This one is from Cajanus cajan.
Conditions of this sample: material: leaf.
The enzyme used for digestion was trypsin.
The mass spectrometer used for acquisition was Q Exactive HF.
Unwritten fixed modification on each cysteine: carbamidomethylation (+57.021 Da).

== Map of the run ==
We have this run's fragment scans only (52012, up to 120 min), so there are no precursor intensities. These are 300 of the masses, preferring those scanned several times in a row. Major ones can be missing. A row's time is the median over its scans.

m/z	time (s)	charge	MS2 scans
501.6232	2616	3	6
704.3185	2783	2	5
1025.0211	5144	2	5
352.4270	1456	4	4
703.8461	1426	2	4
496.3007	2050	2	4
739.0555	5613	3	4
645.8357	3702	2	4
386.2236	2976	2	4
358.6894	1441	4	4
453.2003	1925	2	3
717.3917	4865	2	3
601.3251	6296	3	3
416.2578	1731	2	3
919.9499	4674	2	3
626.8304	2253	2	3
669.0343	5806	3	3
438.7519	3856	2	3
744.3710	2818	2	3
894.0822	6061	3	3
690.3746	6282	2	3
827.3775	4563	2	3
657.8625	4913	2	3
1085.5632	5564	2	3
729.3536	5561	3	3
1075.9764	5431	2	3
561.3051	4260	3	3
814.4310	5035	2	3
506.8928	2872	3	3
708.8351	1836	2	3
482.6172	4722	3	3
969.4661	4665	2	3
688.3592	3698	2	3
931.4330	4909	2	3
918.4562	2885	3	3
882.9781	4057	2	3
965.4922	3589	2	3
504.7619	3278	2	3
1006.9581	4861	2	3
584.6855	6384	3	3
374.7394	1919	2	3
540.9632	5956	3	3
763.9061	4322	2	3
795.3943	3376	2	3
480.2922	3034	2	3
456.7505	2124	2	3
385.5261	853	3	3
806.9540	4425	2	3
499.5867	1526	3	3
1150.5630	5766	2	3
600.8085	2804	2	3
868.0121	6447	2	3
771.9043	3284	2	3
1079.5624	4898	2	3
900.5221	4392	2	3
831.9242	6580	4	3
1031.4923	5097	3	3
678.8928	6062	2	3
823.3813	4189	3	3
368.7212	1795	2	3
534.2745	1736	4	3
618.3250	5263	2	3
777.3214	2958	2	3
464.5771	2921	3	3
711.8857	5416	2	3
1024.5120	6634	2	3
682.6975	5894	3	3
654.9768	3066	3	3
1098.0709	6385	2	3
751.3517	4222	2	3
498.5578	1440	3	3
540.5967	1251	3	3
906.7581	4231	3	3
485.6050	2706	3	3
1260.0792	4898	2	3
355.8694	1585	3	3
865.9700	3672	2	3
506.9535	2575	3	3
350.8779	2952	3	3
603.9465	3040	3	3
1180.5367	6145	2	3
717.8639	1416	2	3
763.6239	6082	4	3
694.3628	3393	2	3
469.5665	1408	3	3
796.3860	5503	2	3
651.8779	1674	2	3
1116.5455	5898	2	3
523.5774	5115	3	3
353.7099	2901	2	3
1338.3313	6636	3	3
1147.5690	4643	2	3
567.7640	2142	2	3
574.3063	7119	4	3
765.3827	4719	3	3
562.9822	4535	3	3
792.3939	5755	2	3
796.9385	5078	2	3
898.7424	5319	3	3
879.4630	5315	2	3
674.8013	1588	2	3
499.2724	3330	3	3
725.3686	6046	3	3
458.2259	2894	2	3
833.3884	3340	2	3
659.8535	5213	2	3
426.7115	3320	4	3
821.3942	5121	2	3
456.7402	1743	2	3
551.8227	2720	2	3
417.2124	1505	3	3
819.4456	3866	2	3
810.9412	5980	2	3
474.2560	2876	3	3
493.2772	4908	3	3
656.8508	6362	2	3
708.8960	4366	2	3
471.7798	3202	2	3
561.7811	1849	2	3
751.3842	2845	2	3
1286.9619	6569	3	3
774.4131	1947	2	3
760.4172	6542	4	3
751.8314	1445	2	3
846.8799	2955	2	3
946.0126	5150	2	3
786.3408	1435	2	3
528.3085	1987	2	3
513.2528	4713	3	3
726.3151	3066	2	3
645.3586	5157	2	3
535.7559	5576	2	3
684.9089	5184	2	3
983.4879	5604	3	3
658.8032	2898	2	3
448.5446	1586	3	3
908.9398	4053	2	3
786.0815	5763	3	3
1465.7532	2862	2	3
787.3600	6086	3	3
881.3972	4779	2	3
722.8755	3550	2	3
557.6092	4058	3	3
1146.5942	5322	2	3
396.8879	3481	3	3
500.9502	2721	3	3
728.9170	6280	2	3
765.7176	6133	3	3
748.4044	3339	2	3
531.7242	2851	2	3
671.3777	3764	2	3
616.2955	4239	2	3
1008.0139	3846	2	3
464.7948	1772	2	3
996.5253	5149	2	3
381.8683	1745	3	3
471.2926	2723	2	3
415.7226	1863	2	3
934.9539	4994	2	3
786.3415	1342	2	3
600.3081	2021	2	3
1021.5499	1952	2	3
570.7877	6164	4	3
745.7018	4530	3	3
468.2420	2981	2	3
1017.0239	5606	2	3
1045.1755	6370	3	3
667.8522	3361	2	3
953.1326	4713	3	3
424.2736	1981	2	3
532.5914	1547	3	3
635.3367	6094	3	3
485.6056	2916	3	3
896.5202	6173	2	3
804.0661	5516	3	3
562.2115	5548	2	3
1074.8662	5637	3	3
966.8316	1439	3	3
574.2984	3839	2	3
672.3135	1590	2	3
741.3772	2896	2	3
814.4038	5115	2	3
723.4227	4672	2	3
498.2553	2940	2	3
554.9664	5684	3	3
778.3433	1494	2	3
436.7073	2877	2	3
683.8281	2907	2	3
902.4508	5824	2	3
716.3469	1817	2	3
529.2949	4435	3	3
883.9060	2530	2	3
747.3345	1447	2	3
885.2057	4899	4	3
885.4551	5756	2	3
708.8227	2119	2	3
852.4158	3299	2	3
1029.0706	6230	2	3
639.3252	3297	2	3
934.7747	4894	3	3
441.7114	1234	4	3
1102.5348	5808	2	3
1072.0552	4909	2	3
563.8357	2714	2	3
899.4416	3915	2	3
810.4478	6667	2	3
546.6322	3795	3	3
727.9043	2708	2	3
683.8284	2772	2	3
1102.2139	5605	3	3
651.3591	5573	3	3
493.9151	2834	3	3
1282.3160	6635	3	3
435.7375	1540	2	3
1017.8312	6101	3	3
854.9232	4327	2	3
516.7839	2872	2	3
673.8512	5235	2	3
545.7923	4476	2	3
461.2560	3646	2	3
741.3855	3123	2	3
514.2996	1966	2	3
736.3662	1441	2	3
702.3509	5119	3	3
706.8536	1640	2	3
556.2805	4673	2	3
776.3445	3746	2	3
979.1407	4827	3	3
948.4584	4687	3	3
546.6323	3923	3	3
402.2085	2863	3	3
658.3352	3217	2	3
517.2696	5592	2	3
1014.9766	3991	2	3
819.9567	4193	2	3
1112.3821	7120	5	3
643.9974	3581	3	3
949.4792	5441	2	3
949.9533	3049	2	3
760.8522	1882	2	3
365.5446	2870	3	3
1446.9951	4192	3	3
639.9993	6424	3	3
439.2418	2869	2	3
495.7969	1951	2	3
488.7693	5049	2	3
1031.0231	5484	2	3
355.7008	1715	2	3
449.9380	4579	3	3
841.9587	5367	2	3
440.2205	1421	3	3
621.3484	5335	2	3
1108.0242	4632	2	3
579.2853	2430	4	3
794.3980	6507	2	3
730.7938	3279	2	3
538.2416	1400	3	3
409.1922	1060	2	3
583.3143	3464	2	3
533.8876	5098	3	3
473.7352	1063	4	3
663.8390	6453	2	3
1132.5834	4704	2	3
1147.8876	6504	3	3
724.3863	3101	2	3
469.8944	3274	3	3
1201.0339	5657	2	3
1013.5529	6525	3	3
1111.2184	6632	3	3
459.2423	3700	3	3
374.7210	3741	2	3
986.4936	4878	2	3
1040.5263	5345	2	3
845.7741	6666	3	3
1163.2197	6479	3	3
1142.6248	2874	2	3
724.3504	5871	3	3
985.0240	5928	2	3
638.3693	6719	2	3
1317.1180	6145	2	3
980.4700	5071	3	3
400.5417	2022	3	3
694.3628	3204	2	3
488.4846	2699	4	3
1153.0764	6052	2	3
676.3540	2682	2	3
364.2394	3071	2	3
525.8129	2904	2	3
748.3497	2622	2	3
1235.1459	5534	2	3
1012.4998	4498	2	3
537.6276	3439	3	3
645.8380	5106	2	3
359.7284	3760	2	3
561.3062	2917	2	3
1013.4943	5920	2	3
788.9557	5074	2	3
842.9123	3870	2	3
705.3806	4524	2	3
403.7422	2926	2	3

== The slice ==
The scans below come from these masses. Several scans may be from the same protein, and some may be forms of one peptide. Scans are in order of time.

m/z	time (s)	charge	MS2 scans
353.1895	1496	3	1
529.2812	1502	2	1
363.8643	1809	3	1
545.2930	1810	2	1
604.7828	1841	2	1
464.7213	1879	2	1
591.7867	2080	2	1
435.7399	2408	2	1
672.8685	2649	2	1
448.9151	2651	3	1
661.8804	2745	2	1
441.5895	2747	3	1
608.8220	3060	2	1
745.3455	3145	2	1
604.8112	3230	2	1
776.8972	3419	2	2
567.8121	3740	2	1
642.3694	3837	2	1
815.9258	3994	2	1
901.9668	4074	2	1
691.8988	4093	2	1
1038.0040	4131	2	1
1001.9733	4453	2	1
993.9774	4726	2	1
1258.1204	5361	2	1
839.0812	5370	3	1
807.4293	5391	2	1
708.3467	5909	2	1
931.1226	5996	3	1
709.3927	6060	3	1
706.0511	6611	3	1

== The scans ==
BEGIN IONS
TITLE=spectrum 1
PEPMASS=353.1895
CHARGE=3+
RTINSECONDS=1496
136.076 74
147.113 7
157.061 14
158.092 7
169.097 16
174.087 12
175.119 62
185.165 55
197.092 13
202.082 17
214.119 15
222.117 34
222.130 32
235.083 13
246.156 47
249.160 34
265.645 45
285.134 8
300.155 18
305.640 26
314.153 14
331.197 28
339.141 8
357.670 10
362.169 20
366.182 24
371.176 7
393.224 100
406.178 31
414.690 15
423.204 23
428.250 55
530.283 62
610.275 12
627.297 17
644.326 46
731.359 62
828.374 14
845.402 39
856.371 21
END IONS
Peak assignments: 158.092 (y1-17), 174.087 (internal NS-28), 175.119 (y1), 185.165 (a2), 202.082 (internal NS), 214.119 (internal VN), 246.156 (y2), 265.645 (y4(2+)), 285.134 (internal HF), 314.153 (y5-17(2+)), 339.141 (internal SNH), 357.670 (y6-17(2+)), 366.182 (y6(2+)), 393.224 (y3), 414.690 (y7-17(2+)), 423.204 (y7(2+)), 530.283 (y4), 627.297 (y5-17), 644.326 (y5), 731.359 (y6), 828.374 (y7-17), 845.402 (y7)
Candidate: IVNSNHFAR (0.99)
Protein: Aldehyde dehydrogenase (KK1_032784, A0A151RT03)

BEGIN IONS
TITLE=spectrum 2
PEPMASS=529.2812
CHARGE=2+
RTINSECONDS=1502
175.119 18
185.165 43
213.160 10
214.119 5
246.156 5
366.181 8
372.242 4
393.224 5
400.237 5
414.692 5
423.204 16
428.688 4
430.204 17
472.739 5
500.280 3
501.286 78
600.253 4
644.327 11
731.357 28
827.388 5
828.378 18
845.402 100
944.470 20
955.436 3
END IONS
The same neutral mass as scan 1, at another charge and at about the same time. The peaks in common include scan 1's y1, y2, y3, y5, y6, y6(2+), y7 and y7(2+).
Peak assignments: 175.119 (y1), 185.165 (a2), 213.160 (b2), 214.119 (internal VN), 246.156 (y2), 366.181 (y6(2+)), 393.224 (y3), 414.692 (y7-17(2+)), 423.204 (y7(2+)), 472.739 (y8(2+)), 644.327 (y5), 731.357 (y6), 827.388 (y7-18), 828.378 (y7-17), 845.402 (y7), 944.470 (y8)
Candidate: IVNSNHFAR (0.99)
Protein: Aldehyde dehydrogenase (KK1_032784, A0A151RT03)

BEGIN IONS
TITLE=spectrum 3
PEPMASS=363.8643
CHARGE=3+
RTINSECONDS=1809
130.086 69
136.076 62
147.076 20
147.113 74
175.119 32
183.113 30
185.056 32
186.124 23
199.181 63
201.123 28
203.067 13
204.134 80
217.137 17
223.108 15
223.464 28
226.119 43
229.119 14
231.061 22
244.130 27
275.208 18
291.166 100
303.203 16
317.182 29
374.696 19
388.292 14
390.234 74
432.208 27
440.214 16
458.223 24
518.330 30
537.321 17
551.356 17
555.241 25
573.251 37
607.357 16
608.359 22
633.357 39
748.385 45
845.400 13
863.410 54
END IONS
Peak assignments: 130.086 (y1-17), 147.113 (y1), 186.124 (y2-18), 199.181 (a2), 201.123 (internal LD-28), 203.067 (internal DD-28), 204.134 (y2), 229.119 (internal LD), 231.061 (internal DD), 244.130 (internal DK), 291.166 (y3), 317.182 (y6(2+)), 374.696 (y7(2+)), 390.234 (y4), 432.208 (y8(2+)), 458.223 (internal DDKV), 518.330 (y5), 633.357 (y6), 748.385 (y7), 845.400 (y8-18), 863.410 (y8)
Candidate: LLDDDKVSGK (0.99)
Protein: Aldehyde dehydrogenase (KK1_032784, A0A151RT03)

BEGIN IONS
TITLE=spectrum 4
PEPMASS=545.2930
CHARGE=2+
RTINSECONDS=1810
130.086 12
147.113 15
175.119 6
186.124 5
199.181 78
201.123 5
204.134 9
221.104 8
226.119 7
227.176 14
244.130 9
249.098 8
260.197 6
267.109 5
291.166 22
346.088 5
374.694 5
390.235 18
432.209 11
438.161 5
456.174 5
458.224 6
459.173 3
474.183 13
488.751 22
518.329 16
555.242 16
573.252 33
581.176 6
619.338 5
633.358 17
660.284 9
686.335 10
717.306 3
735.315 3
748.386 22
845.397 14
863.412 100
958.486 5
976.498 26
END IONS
Same neutral mass as scan 3, at another charge and at about the same time. The peaks in common include that scan's y3, y4, y5, y6, y7, y7(2+), y8 and y8(2+).
Peak assignments: 130.086 (y1-17), 147.113 (y1), 186.124 (y2-18), 199.181 (a2), 204.134 (y2), 227.176 (b2), 244.130 (internal DK), 291.166 (y3), 346.088 (internal DDD), 374.694 (y7(2+)), 390.235 (y4), 432.209 (y8(2+)), 458.224 (internal DDKV), 459.173 (internal LDDD), 474.183 (internal DDDK), 488.751 (y9(2+)), 518.329 (y5), 633.358 (y6), 748.386 (y7), 845.397 (y8-18), 863.412 (y8), 958.486 (y9-18), 976.498 (y9)
Candidate: LLDDDKVSGK (0.99)
Protein: Aldehyde dehydrogenase (KK1_032784, A0A151RT03)

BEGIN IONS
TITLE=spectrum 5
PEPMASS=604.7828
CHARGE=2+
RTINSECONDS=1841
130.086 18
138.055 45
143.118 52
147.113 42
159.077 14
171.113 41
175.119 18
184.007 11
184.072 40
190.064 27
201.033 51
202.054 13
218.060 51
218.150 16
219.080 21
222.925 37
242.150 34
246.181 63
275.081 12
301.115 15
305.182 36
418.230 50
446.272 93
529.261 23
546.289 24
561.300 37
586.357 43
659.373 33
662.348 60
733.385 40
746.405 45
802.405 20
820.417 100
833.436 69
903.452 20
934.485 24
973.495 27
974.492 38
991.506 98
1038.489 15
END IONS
Peak assignments: 130.086 (y1-17), 147.113 (y1), 159.077 (internal GT), 190.064 (a2), 218.060 (b2), 242.150 (internal LQ), 246.181 (y2), 275.081 (b3), 301.115 (internal QGD), 418.230 (y4), 529.261 (y5-17), 546.289 (y5), 659.373 (y6), 746.405 (y7), 833.436 (y8), 934.485 (y9), 973.495 (y10-18), 991.506 (y10)
Candidate: GCGTSSLQGDVK (0.99)
Protein: 3-phosphoshikimate 1-carboxyvinyltransferase (KK1_021158, A0A151UC41)

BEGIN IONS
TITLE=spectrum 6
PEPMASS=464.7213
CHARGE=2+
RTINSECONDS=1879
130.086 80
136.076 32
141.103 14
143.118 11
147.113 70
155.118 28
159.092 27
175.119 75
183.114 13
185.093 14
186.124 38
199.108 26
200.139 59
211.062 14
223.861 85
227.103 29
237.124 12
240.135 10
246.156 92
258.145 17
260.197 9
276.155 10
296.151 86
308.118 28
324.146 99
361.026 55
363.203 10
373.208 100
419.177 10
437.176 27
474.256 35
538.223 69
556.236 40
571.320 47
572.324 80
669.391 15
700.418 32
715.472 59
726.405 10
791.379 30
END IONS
Peak assignments: 130.086 (y1-17), 147.113 (y1), 159.092 (imm W), 199.108 (internal TP), 227.103 (internal PE), 258.145 (y2-18), 276.155 (y2), 296.151 (a2), 324.146 (b2), 373.208 (y3), 419.177 (internal WMT), 437.176 (b3-18), 474.256 (y4), 538.223 (b4-18), 556.236 (b4), 791.379 (y6)
Candidate: HWMTPEK (0.99)
Protein: Aldehyde dehydrogenase (KK1_032784, A0A151RT03)

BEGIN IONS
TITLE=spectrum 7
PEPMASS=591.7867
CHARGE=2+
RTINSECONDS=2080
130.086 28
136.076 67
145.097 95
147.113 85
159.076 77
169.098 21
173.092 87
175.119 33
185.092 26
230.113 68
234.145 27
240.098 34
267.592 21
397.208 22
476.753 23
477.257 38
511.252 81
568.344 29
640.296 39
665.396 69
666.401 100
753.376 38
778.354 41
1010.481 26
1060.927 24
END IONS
Peak assignments: 130.086 (y1-17), 136.076 (imm Y), 145.097 (a2), 147.113 (y1), 173.092 (b2), 234.145 (y2), 397.208 (y3), 511.252 (y4), 640.296 (y5), 753.376 (y6), 1010.481 (y8)
Candidate: TAEQLENYSK (0.99)
Protein: CCT-theta (KK1_046366, A0A151QRC1)

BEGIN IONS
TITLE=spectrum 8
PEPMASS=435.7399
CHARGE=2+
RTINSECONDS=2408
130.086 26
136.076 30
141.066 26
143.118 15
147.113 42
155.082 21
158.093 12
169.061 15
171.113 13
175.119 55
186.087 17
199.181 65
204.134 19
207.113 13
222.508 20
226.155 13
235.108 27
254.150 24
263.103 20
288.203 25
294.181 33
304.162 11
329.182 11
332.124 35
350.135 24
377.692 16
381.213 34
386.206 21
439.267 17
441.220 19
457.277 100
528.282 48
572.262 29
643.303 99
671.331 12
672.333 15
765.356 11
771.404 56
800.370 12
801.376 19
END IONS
Peak assignments: 130.086 (y1-17), 147.113 (y1), 294.181 (y2), 332.124 (internal DFS-18), 350.135 (internal DFS), 377.692 (y6-17(2+)), 381.213 (y3), 386.206 (y6(2+)), 528.282 (y4), 643.303 (y5), 771.404 (y6)
Candidate: VKDFSFK (0.99)
Protein: CCT-theta (KK1_046366, A0A151QRC1)

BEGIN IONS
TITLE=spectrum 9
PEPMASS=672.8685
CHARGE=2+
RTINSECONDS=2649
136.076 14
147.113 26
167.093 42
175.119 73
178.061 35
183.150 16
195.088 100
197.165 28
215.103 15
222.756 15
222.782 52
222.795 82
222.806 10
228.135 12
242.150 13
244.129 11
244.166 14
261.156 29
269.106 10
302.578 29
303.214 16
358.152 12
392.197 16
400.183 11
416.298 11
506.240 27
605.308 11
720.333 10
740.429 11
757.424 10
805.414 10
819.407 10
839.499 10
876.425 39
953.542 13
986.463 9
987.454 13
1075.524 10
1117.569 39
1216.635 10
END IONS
Peak assignments: 147.113 (y1), 244.129 (y2-17), 261.156 (y2), 392.197 (y3), 400.183 (internal QGVD), 506.240 (y4), 605.308 (y5), 720.333 (y6), 740.429 (b7), 819.407 (y7), 839.499 (b8), 876.425 (y8), 953.542 (b9), 987.454 (y9-17), 1117.569 (y10), 1216.635 (y11)
Candidate: KVLQGVDVNMNK (0.99)
Protein: 3-phosphoshikimate 1-carboxyvinyltransferase (KK1_021158, A0A151UC41)

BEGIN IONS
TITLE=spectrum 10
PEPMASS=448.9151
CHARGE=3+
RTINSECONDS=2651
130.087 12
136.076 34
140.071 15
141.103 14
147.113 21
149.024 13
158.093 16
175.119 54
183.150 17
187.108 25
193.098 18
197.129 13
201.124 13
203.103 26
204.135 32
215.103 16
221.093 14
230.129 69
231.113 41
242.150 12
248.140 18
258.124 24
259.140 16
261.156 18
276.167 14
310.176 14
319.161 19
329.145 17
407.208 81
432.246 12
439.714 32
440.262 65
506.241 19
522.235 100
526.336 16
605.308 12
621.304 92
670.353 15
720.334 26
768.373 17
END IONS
Same neutral mass as scan 9, in a different charge state and at about the same time. The peaks in common include that scan's y1, y2, y4, y5 and y6.
Peak assignments: 130.087 (y1-17), 147.113 (y1), 261.156 (y2), 506.241 (y4), 526.336 (b5), 605.308 (y5), 720.334 (y6)
Candidate: KVLQGVDVNMNK (0.90)
Protein: 3-phosphoshikimate 1-carboxyvinyltransferase (KK1_021158, A0A151UC41)

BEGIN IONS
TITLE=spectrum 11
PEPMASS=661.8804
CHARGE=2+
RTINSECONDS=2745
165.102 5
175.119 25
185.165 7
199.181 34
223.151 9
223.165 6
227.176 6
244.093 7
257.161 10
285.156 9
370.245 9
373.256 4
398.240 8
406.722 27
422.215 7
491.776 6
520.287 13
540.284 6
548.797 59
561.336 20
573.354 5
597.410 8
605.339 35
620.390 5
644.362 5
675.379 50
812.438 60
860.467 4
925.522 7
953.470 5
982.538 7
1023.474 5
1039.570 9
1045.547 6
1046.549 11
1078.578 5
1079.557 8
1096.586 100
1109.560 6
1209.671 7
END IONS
Peak assignments: 175.119 (y1), 199.181 (a2), 227.176 (b2), 257.161 (y2-17), 285.156 (internal LGGG), 370.245 (a5), 373.256 (y3), 398.240 (b5), 406.722 (y7(2+)), 422.215 (internal GLHN), 491.776 (y9(2+)), 520.287 (y10(2+)), 540.284 (y11-17(2+)), 548.797 (y11(2+)), 561.336 (y5), 605.339 (y12(2+)), 675.379 (y6), 812.438 (y7), 925.522 (y8), 982.538 (y9), 1039.570 (y10), 1078.578 (y11-18), 1079.557 (y11-17), 1096.586 (y11), 1209.671 (y12)
Candidate: LLGGGLHNSTVVR (0.99)
Protein: CCT-theta (KK1_046366, A0A151QRC1)

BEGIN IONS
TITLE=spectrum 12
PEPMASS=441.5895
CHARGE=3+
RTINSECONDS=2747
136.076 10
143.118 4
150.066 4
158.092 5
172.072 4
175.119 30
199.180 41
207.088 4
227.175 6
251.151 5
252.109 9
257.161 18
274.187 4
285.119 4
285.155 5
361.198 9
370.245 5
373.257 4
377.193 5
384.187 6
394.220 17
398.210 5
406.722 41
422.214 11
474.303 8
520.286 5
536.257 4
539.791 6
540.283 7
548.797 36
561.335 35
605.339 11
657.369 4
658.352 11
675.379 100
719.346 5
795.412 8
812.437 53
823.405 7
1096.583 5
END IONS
The same neutral mass as scan 11, in a different charge state and at about the same time. The peaks in common include scan 11's y5, y6, y7, y7(2+), y10(2+), y11, y11(2+) and y12(2+).
Peak assignments: 158.092 (y1-17), 172.072 (internal GGG), 175.119 (y1), 199.180 (a2), 227.175 (b2), 251.151 (internal LH), 252.109 (internal HN), 257.161 (y2-17), 274.187 (y2), 285.155 (internal LGGG), 373.257 (y3), 398.210 (y7-17(2+)), 406.722 (y7(2+)), 422.214 (internal GLHN), 474.303 (y4), 520.286 (y10(2+)), 539.791 (y11-18(2+)), 540.283 (y11-17(2+)), 548.797 (y11(2+)), 561.335 (y5), 605.339 (y12(2+)), 657.369 (y6-18), 658.352 (y6-17), 675.379 (y6), 795.412 (y7-17), 812.437 (y7), 1096.583 (y11)
Candidate: LLGGGLHNSTVVR (0.99)
Protein: CCT-theta (KK1_046366, A0A151QRC1)

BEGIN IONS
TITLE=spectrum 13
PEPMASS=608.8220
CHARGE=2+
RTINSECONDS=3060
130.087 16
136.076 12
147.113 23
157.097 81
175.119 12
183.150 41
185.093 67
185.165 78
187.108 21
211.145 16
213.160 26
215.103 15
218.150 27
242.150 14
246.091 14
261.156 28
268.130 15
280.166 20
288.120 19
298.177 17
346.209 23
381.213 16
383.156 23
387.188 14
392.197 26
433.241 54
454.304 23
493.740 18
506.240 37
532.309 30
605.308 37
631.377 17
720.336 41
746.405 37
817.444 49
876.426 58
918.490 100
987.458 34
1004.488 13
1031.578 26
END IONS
Compared with scan 9, the neutral mass is about 128.09 Da lighter. Shared peaks include scan 9's y1, y2, y3, y4, y5, y6 and y8.
Peak assignments: 130.087 (y1-17), 147.113 (y1), 185.165 (a2), 213.160 (b2), 261.156 (y2), 381.213 (b4-17), 392.197 (y3), 493.740 (y9-18(2+)), 506.240 (y4), 605.308 (y5), 720.336 (y6), 876.426 (y8), 987.458 (y9-17), 1004.488 (y9)
Candidate: VLQGVDVNMNK (0.99)
Protein: 3-phosphoshikimate 1-carboxyvinyltransferase (KK1_021158, A0A151UC41)

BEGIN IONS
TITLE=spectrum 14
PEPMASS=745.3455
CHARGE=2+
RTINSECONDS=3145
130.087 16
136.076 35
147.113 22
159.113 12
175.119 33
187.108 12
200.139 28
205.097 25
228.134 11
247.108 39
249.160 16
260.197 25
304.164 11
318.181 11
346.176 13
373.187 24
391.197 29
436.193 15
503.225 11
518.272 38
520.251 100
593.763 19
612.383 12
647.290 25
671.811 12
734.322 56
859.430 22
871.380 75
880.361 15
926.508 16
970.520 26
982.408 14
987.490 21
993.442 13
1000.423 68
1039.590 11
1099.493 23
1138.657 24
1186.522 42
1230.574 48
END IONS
Peak assignments: 159.113 (internal VS-28), 175.119 (y1), 187.108 (internal VS), 205.097 (b2), 304.164 (b3), 373.187 (b4-18), 391.197 (b4), 436.193 (y7(2+)), 593.763 (y10(2+)), 647.290 (y5), 671.811 (y12(2+)), 734.322 (y6), 871.380 (y7), 982.408 (y8-18), 1000.423 (y8), 1099.493 (y9), 1186.522 (y10)
Candidate: FGVSVEHSGNWDR (0.99)
Protein: 3-phosphoshikimate 1-carboxyvinyltransferase (KK1_021158, A0A151UC41)

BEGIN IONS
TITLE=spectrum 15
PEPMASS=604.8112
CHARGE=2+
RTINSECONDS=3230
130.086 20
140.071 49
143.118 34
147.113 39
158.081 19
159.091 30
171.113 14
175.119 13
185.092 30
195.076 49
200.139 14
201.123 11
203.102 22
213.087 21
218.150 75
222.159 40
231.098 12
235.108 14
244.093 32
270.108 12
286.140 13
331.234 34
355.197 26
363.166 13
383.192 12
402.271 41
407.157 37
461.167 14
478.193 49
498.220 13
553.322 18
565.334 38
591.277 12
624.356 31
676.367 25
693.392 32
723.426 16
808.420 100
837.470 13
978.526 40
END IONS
Peak assignments: 130.086 (y1-17), 143.118 (internal GL-28), 147.113 (y1), 171.113 (internal GL), 200.139 (y2-18), 201.123 (y2-17), 203.102 (a2), 213.087 (b2-18), 218.150 (y2), 231.098 (b2), 235.108 (internal YA), 244.093 (internal DQ), 270.108 (b3-18), 286.140 (internal GLD), 331.234 (y3), 363.166 (internal QYA), 383.192 (b4-18), 402.271 (y4), 407.157 (internal DQY), 478.193 (internal DQYA), 498.220 (b5-18), 565.334 (y5), 676.367 (y6-17), 693.392 (y6), 808.420 (y7), 978.526 (y9)
Candidate: ETGLDQYAIAK (0.99)
Protein: CCT-theta (KK1_046366, A0A151QRC1)

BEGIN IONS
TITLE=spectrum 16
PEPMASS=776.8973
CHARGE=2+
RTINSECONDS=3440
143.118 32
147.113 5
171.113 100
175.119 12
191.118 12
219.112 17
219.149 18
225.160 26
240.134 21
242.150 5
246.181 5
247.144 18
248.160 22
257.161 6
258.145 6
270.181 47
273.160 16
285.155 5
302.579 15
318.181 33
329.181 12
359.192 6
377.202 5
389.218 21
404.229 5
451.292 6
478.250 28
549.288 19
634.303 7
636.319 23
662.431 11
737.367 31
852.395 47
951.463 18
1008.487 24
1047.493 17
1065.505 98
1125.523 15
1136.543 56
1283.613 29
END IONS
Peak assignments: 143.118 (a2), 147.113 (y1), 171.113 (b2), 191.118 (internal FA-28), 219.112 (internal FA), 219.149 (internal VF-28), 247.144 (internal VF), 248.160 (y2), 270.181 (b3), 285.155 (internal AGGV), 318.181 (internal AVF), 359.192 (y3-18), 377.202 (y3), 389.218 (internal AVFA), 478.250 (y4), 549.288 (y5), 636.319 (y6), 737.367 (y7), 852.395 (y8), 951.463 (y9), 1008.487 (y10), 1047.493 (y11-18), 1065.505 (y11), 1136.543 (y12), 1283.613 (y13)
Candidate: VAVFAGGVDTSATETK (0.99)
Protein: CCT-theta (KK1_046366, A0A151QRC1)

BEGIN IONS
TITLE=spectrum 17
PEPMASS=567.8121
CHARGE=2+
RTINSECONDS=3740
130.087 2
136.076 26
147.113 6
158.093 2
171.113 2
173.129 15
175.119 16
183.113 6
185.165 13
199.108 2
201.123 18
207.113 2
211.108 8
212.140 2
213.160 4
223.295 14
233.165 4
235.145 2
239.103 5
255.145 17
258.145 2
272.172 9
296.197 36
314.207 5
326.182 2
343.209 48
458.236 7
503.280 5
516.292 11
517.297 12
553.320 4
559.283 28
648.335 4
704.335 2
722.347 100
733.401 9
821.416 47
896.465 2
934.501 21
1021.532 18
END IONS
Peak assignments: 136.076 (imm Y), 158.093 (y1-17), 173.129 (a2), 175.119 (y1), 183.113 (b2-18), 185.165 (internal LV-28), 201.123 (b2), 213.160 (internal LV), 255.145 (y2-17), 272.172 (y2), 296.197 (b3-18), 314.207 (b3), 326.182 (y3-17), 343.209 (y3), 458.236 (y4), 559.283 (y5), 704.335 (y6-18), 722.347 (y6), 821.416 (y7), 934.501 (y8), 1021.532 (y9)
Candidate: LSLVYTDAPR (0.99)
Protein: Protein NDH-DEPENDENT CYCLIC ELECTRON FLOW 5 (KK1_016898, A0A151T5P3)

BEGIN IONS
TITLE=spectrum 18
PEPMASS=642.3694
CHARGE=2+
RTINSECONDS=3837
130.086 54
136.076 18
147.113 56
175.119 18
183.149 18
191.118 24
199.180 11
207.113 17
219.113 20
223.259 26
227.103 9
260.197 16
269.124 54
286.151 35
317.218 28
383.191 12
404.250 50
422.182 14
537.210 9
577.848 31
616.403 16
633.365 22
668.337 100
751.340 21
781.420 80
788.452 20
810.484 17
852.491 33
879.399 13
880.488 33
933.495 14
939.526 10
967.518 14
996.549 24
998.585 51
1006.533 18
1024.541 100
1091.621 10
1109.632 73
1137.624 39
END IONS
Peak assignments: 130.086 (y1-17), 147.113 (y1), 260.197 (y2), 269.124 (b2-17), 286.151 (b2), 317.218 (y3), 383.191 (internal PIGD), 404.250 (y4), 577.848 (y11(2+)), 616.403 (y6), 633.365 (parent-18(2+)), 668.337 (b6), 781.420 (b7), 788.452 (y8), 852.491 (a8), 880.488 (b8), 939.526 (a9), 967.518 (b9), 996.549 (a10), 998.585 (y10), 1006.533 (b10-18), 1024.541 (b10), 1109.632 (a11), 1137.624 (b11)
Candidate: ERPIGDLVSGLK (0.99)
Protein: 3-phosphoshikimate 1-carboxyvinyltransferase (KK1_021158, A0A151UC41)

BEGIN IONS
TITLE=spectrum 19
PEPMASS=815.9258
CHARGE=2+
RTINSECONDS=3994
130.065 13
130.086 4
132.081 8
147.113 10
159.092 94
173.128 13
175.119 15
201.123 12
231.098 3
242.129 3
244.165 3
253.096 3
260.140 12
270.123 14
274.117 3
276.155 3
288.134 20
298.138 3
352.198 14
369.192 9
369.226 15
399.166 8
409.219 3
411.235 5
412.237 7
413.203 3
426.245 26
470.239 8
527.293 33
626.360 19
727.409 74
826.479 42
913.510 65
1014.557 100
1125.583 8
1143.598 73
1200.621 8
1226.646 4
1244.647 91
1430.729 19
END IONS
Peak assignments: 159.092 (imm W), 173.128 (a2), 175.119 (y1), 201.123 (b2), 231.098 (internal TE), 260.140 (internal TW-28), 270.123 (internal TW-18), 288.134 (internal TW), 352.198 (y3-17), 369.192 (b3-18), 369.226 (y3), 409.219 (y4-17), 426.245 (y4), 470.239 (b4-18), 527.293 (y5), 626.360 (y6), 727.409 (y7), 826.479 (y8), 913.510 (y9), 1014.557 (y10), 1125.583 (y11-18), 1143.598 (y11), 1226.646 (y12-18), 1244.647 (y12), 1430.729 (y13)
Candidate: VTWTETSVTVTGPPR (0.99)
Protein: 3-phosphoshikimate 1-carboxyvinyltransferase (KK1_021158, A0A151UC41)

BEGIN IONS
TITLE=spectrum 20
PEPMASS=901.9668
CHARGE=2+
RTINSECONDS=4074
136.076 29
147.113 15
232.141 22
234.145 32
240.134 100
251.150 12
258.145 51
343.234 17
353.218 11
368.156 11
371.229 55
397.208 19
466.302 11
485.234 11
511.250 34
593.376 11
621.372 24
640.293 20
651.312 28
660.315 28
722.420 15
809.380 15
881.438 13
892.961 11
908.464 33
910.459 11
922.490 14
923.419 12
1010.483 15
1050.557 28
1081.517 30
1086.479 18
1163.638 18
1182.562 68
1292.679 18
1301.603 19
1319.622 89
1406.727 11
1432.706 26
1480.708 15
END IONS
Against scan 7, this peptide measures about 620.36 Da heavier. Shared peaks include scan 7's y1, y2, y3, y4, y5 and y8.
Peak assignments: 136.076 (imm Y), 147.113 (y1), 234.145 (y2), 240.134 (b3-18), 251.150 (internal IH), 258.145 (b3), 343.234 (a4), 353.218 (b4-18), 371.229 (b4), 397.208 (y3), 466.302 (b5-18), 485.234 (internal QLEN), 511.250 (y4), 593.376 (a6), 621.372 (b6), 640.293 (y5), 651.312 (y11-18(2+)), 660.315 (y11(2+)), 722.420 (b7), 881.438 (y7), 892.961 (parent-18(2+)), 1010.483 (y8), 1050.557 (b10), 1081.517 (y9), 1163.638 (b11), 1182.562 (y10), 1292.679 (b12), 1301.603 (y11-18), 1319.622 (y11), 1406.727 (b13), 1432.706 (y12)
Candidate: GTVLIHTAEQLENYSK (0.99)
Protein: CCT-theta (KK1_046366, A0A151QRC1)

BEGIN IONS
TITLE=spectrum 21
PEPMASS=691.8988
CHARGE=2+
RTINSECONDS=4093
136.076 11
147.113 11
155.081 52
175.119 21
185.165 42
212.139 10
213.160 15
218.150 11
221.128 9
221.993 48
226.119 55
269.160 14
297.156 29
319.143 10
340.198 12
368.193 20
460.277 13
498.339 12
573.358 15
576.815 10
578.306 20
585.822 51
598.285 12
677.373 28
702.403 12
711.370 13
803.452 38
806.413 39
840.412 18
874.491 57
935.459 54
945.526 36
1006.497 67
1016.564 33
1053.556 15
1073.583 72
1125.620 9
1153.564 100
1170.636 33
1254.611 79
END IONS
Peak assignments: 147.113 (y1), 185.165 (a2), 213.160 (b2), 218.150 (y2), 226.119 (internal PGA), 297.156 (internal PGAA), 368.193 (internal PGAAA), 460.277 (y4), 573.358 (y5), 576.815 (y12-18(2+)), 585.822 (y12(2+)), 702.403 (y6), 803.452 (y7), 874.491 (y8), 945.526 (y9), 1016.564 (y10), 1073.583 (y11), 1170.636 (y12)
Candidate: IVPGAAATEIELAK (0.99)
Protein: CCT-theta (KK1_046366, A0A151QRC1)
Likely co-fragmented peptide: KTFAEEVNAAFR [z=2] - 175.119 (y1), 578.306 (y5), 677.373 (y6), 806.413 (y7), 935.459 (y8), 1006.497 (y9), 1153.564 (y10), 1254.611 (y11)

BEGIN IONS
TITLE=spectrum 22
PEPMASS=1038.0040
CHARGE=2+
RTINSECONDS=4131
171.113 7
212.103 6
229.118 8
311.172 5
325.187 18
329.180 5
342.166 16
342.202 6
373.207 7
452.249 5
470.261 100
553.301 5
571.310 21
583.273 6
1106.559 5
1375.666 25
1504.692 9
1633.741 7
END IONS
Peak assignments: 171.113 (b2), 229.118 (internal VE), 325.187 (b4-18), 329.180 (internal GATV), 373.207 (y3), 452.249 (y4-18), 470.261 (y4), 553.301 (b6-18), 571.310 (b6), 1106.559 (y9), 1375.666 (y12), 1504.692 (b14), 1633.741 (y14)
Candidate: LGATVEEGPDYCVITPPEK (0.90)
Protein: 3-phosphoshikimate 1-carboxyvinyltransferase (KK1_021158, A0A151UC41)

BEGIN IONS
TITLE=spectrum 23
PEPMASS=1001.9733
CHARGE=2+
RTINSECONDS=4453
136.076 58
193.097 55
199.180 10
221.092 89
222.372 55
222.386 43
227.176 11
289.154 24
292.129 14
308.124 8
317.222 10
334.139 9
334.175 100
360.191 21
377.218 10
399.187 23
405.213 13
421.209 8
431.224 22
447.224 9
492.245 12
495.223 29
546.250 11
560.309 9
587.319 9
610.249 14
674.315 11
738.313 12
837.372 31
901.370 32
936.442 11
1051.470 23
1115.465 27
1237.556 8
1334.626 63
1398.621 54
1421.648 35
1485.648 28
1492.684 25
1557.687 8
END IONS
Peak assignments: 136.076 (imm Y), 193.097 (a2), 221.092 (b2), 334.175 (b3), 587.319 (b6-18), 1334.626 (y12-64), 1398.621 (y12), 1421.648 (y13-64), 1485.648 (y13), 1492.684 (y14-64)
Candidate: GYLLASPAVDTYQDTNM(+15.99)K (0.55)
Protein: Serine carboxypeptidase-like 4 (KK1_040822, A0A151R5Y0), if the peptide is right

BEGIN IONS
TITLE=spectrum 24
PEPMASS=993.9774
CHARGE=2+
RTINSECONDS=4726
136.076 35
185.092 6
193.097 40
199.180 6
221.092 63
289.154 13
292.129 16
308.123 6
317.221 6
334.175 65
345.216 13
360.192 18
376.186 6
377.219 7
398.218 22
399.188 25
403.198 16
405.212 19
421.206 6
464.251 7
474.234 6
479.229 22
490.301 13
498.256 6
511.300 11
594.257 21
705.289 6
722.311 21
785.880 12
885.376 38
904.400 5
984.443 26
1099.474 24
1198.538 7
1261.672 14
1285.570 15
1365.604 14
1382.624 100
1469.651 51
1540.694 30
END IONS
Peak assignments: 136.076 (imm Y), 185.092 (internal SP), 193.097 (a2), 221.092 (b2), 292.129 (internal YQ), 334.175 (b3), 1285.570 (y11), 1365.604 (y12-17), 1382.624 (y12), 1469.651 (y13), 1540.694 (y14)
Candidate: GYLLASPAVDTYQDTNMK (0.90)
Protein: Serine carboxypeptidase-like 4 (KK1_040822, A0A151R5Y0)

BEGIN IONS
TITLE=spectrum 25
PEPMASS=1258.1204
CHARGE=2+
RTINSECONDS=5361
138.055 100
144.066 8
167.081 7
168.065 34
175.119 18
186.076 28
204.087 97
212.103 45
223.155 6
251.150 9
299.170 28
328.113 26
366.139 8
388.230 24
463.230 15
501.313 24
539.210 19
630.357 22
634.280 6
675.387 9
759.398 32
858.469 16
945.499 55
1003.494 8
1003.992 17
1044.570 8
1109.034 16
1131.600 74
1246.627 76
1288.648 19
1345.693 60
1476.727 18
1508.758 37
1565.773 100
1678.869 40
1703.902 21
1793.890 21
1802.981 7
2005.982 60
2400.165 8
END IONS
Peak assignments: 175.119 (y1), 212.103 (internal PN), 299.170 (b3), 328.113 (internal PDD), 388.230 (y4), 501.313 (y5), 539.210 (internal PNPDD), 630.357 (y6), 759.398 (y7), 858.469 (y8), 945.499 (y9), 1003.494 (y19(2+)), 1003.992 (y19(2+) 13C), 1044.570 (y10), 1109.034 (y21(2+)), 1131.600 (y11), 1246.627 (y12), 1345.693 (y13), 1508.758 (y14), 1565.773 (y15), 1678.869 (y16), 1793.890 (y17), 2005.982 (y19)
Candidate: LGQPNPDDLGYVDSVSVEEIGGVR (0.99)
Protein: CCT-theta (KK1_046366, A0A151QRC1)

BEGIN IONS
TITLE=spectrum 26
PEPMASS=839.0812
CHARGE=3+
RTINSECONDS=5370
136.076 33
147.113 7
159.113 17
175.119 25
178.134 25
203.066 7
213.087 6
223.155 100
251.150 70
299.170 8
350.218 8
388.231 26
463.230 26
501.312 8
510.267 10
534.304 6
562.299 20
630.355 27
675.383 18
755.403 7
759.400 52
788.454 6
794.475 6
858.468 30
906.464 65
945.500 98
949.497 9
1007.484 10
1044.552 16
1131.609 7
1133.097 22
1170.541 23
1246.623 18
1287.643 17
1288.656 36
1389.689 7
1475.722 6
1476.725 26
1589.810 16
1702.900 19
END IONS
Same neutral mass as scan 25, in a different charge state and at about the same time. Shared peaks include scan 25's y4, y5, y6, y7, y8, y9, y11 and y12.
Peak assignments: 136.076 (imm Y), 175.119 (y1), 203.066 (internal DS), 213.087 (internal PD), 299.170 (b3), 388.231 (y4), 501.312 (y5), 510.267 (b5), 630.355 (y6), 759.400 (y7), 858.468 (y8), 945.500 (y9), 1007.484 (b10), 1131.609 (y11), 1170.541 (b11), 1246.623 (y12)
Candidate: LGQPNPDDLGYVDSVSVEEIGGVR (0.99)
Protein: CCT-theta (KK1_046366, A0A151QRC1)

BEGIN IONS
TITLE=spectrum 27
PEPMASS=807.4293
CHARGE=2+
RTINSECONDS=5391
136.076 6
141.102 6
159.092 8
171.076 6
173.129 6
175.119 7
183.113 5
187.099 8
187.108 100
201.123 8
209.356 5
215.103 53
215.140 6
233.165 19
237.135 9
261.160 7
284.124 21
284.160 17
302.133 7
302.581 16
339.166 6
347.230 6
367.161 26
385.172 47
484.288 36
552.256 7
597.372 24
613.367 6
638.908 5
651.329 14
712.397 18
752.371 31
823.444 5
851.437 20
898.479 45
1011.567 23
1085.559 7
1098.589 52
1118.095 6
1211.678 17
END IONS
Peak assignments: 159.092 (imm W), 173.129 (internal LS-28), 183.113 (internal LS-18), 187.108 (a2), 201.123 (internal LS), 215.103 (b2), 215.140 (internal TL), 237.135 (internal HV), 284.124 (b3-18), 302.133 (b3), 347.230 (y3), 385.172 (b4-18), 484.288 (y4), 552.256 (internal WDLH), 597.372 (y5), 712.397 (y6), 898.479 (y7), 1011.567 (y8), 1098.589 (y9), 1211.678 (y10)
Candidate: DVSTLSIWDLHVTK (0.99)
Protein: CCT-theta (KK1_046366, A0A151QRC1)

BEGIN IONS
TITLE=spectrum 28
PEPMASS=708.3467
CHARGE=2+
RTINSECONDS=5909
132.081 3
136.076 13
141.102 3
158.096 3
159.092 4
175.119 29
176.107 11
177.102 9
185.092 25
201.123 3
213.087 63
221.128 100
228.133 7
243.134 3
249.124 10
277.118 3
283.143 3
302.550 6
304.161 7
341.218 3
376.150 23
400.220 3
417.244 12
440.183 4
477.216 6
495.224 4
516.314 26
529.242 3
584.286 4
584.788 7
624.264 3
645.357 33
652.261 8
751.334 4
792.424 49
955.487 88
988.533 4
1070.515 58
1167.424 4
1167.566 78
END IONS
Peak assignments: 136.076 (imm Y), 175.119 (y1), 185.092 (internal PD-28), 213.087 (internal PD), 221.128 (a2), 243.134 (internal LE), 249.124 (b2), 277.118 (internal FE), 304.161 (y2), 376.150 (internal PDY), 400.220 (y3-17), 417.244 (y3), 440.183 (internal YFE), 516.314 (y4), 584.286 (y9(2+)), 624.264 (b5), 645.357 (y5), 652.261 (internal PDYFE), 751.334 (internal PDYFEV), 792.424 (y6), 955.487 (y7), 1070.515 (y8), 1167.566 (y9)
Candidate: TFPDYFEVLER (0.99)
Protein: 3-phosphoshikimate 1-carboxyvinyltransferase (KK1_021158, A0A151UC41)

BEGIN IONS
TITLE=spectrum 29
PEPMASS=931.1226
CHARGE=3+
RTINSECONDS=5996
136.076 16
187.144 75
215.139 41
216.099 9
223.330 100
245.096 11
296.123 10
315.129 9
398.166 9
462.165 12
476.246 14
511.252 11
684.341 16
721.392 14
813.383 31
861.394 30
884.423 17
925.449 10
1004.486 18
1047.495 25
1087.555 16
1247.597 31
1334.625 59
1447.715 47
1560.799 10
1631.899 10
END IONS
Peak assignments: 136.076 (imm Y), 187.144 (a2), 215.139 (b2), 216.099 (internal ASG), 315.129 (internal AEN), 462.165 (internal NAM(+15.99)E), 476.246 (y5), 511.252 (b5-18), 684.341 (y7), 813.383 (y8), 884.423 (y9), 925.449 (parent-17(3+)), 1047.495 (y10), 1247.597 (y12), 1334.625 (y13), 1447.715 (y14), 1560.799 (y15)
Candidate: TLAENAGLNAM(+15.99)EIISSLYAEHASGNAK (0.90)
Protein: CCT-theta (KK1_046366, A0A151QRC1)

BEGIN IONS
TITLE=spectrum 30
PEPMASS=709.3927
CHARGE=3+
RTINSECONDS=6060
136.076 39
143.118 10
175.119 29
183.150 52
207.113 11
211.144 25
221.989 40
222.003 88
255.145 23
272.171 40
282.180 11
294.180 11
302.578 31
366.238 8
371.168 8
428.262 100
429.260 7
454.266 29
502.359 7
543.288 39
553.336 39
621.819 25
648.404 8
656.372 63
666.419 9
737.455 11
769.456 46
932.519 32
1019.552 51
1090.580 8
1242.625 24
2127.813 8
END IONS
Peak assignments: 136.076 (imm Y), 175.119 (y1), 183.150 (a2), 211.144 (b2), 255.145 (y2-17), 272.171 (y2), 294.180 (b3-18), 428.262 (y4), 454.266 (b5), 543.288 (y5), 553.336 (b6), 648.404 (b7-18), 656.372 (y6), 666.419 (b7), 737.455 (b8), 769.456 (y7), 932.519 (y8), 1019.552 (y9), 1090.580 (y10)
Candidate: PLTAAVLAAGGNASYILDGVPR (0.99)
Protein: 3-phosphoshikimate 1-carboxyvinyltransferase (KK1_021158, A0A151UC41)

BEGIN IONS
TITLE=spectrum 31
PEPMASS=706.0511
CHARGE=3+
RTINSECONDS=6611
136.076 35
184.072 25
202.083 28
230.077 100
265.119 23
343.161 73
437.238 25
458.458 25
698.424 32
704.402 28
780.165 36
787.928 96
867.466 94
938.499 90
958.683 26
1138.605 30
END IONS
Peak assignments: 136.076 (imm Y), 202.083 (a2), 230.077 (b2), 343.161 (b3), 437.238 (internal PPLE), 704.402 (y6), 787.928 (y14(2+)), 867.466 (y7), 938.499 (y8)
Candidate: NDIAKPPLETVAYEIAMLK (0.90)
Protein: Aldehyde dehydrogenase (KK1_032784, A0A151RT03)

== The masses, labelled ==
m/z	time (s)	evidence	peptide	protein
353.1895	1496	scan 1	IVNSNHFAR	Aldehyde dehydrogenase (A0A151RT03)
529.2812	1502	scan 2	IVNSNHFAR	Aldehyde dehydrogenase (A0A151RT03)
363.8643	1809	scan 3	LLDDDKVSGK	Aldehyde dehydrogenase (A0A151RT03)
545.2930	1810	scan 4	LLDDDKVSGK	Aldehyde dehydrogenase (A0A151RT03)
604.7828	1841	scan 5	GCGTSSLQGDVK	3-phosphoshikimate 1-carboxyvinyltransferase (A0A151UC41)
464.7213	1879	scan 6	HWMTPEK	Aldehyde dehydrogenase (A0A151RT03)
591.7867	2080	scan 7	TAEQLENYSK	CCT-theta (A0A151QRC1)
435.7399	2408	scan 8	VKDFSFK	CCT-theta (A0A151QRC1)
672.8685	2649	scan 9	KVLQGVDVNMNK	3-phosphoshikimate 1-carboxyvinyltransferase (A0A151UC41)
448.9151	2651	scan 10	KVLQGVDVNMNK	3-phosphoshikimate 1-carboxyvinyltransferase (A0A151UC41)
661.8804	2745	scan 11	LLGGGLHNSTVVR	CCT-theta (A0A151QRC1)
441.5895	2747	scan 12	LLGGGLHNSTVVR	CCT-theta (A0A151QRC1)
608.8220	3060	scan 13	VLQGVDVNMNK	3-phosphoshikimate 1-carboxyvinyltransferase (A0A151UC41)
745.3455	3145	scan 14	FGVSVEHSGNWDR	3-phosphoshikimate 1-carboxyvinyltransferase (A0A151UC41)
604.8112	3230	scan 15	ETGLDQYAIAK	CCT-theta (A0A151QRC1)
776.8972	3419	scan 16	VAVFAGGVDTSATETK	CCT-theta (A0A151QRC1)
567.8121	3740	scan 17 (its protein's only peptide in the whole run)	LSLVYTDAPR	Protein NDH-DEPENDENT CYCLIC ELECTRON FLOW 5 (A0A151T5P3) (rests on one peptide)
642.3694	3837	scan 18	ERPIGDLVSGLK	3-phosphoshikimate 1-carboxyvinyltransferase (A0A151UC41)
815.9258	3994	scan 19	VTWTETSVTVTGPPR	3-phosphoshikimate 1-carboxyvinyltransferase (A0A151UC41)
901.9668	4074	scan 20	GTVLIHTAEQLENYSK	CCT-theta (A0A151QRC1)
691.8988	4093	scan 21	IVPGAAATEIELAK	CCT-theta (A0A151QRC1)
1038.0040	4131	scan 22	LGATVEEGPDYCVITPPEK	3-phosphoshikimate 1-carboxyvinyltransferase (A0A151UC41)
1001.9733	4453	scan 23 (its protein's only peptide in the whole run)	GYLLASPAVDTYQDTNM(+15.99)K (uncertain)	Serine carboxypeptidase-like 4 (A0A151R5Y0), if the peptide is right (rests on one peptide)
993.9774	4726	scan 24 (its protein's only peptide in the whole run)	GYLLASPAVDTYQDTNMK	Serine carboxypeptidase-like 4 (A0A151R5Y0) (rests on one peptide)
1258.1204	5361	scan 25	LGQPNPDDLGYVDSVSVEEIGGVR	CCT-theta (A0A151QRC1)
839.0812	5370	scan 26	LGQPNPDDLGYVDSVSVEEIGGVR	CCT-theta (A0A151QRC1)
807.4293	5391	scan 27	DVSTLSIWDLHVTK	CCT-theta (A0A151QRC1)
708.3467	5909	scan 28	TFPDYFEVLER	3-phosphoshikimate 1-carboxyvinyltransferase (A0A151UC41)
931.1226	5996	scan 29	TLAENAGLNAM(+15.99)EIISSLYAEHASGNAK	CCT-theta (A0A151QRC1)
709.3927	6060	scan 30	PLTAAVLAAGGNASYILDGVPR	3-phosphoshikimate 1-carboxyvinyltransferase (A0A151UC41)
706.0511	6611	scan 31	NDIAKPPLETVAYEIAMLK	Aldehyde dehydrogenase (A0A151RT03)

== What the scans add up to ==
- Scans 1, 2, 3, 4, 6 and 31: 4 peptides of Aldehyde dehydrogenase (KK1_032784, A0A151RT03). These scans cover residues 69-87, 99-105, 305-313 and 317-326 of its 495 residues.
- Scans 5, 9, 10, 13, 14, 18, 19, 22, 28 and 30: 9 peptides of 3-phosphoshikimate 1-carboxyvinyltransferase (KK1_021158, A0A151UC41). These scans cover residues 187-208, 211-222, 301-313, 355-366, 378-392, 398-409, 454-472 and 511-521 of its 525 residues.
- Scans 7, 8, 11, 12, 15, 16, 20, 21, 25, 26, 27 and 29: 10 peptides of CCT-theta (KK1_046366, A0A151QRC1). These scans cover residues 209-221, 241-272, 338-361, 410-423, 425-442, 453-479 and 491-504 of its 526 residues.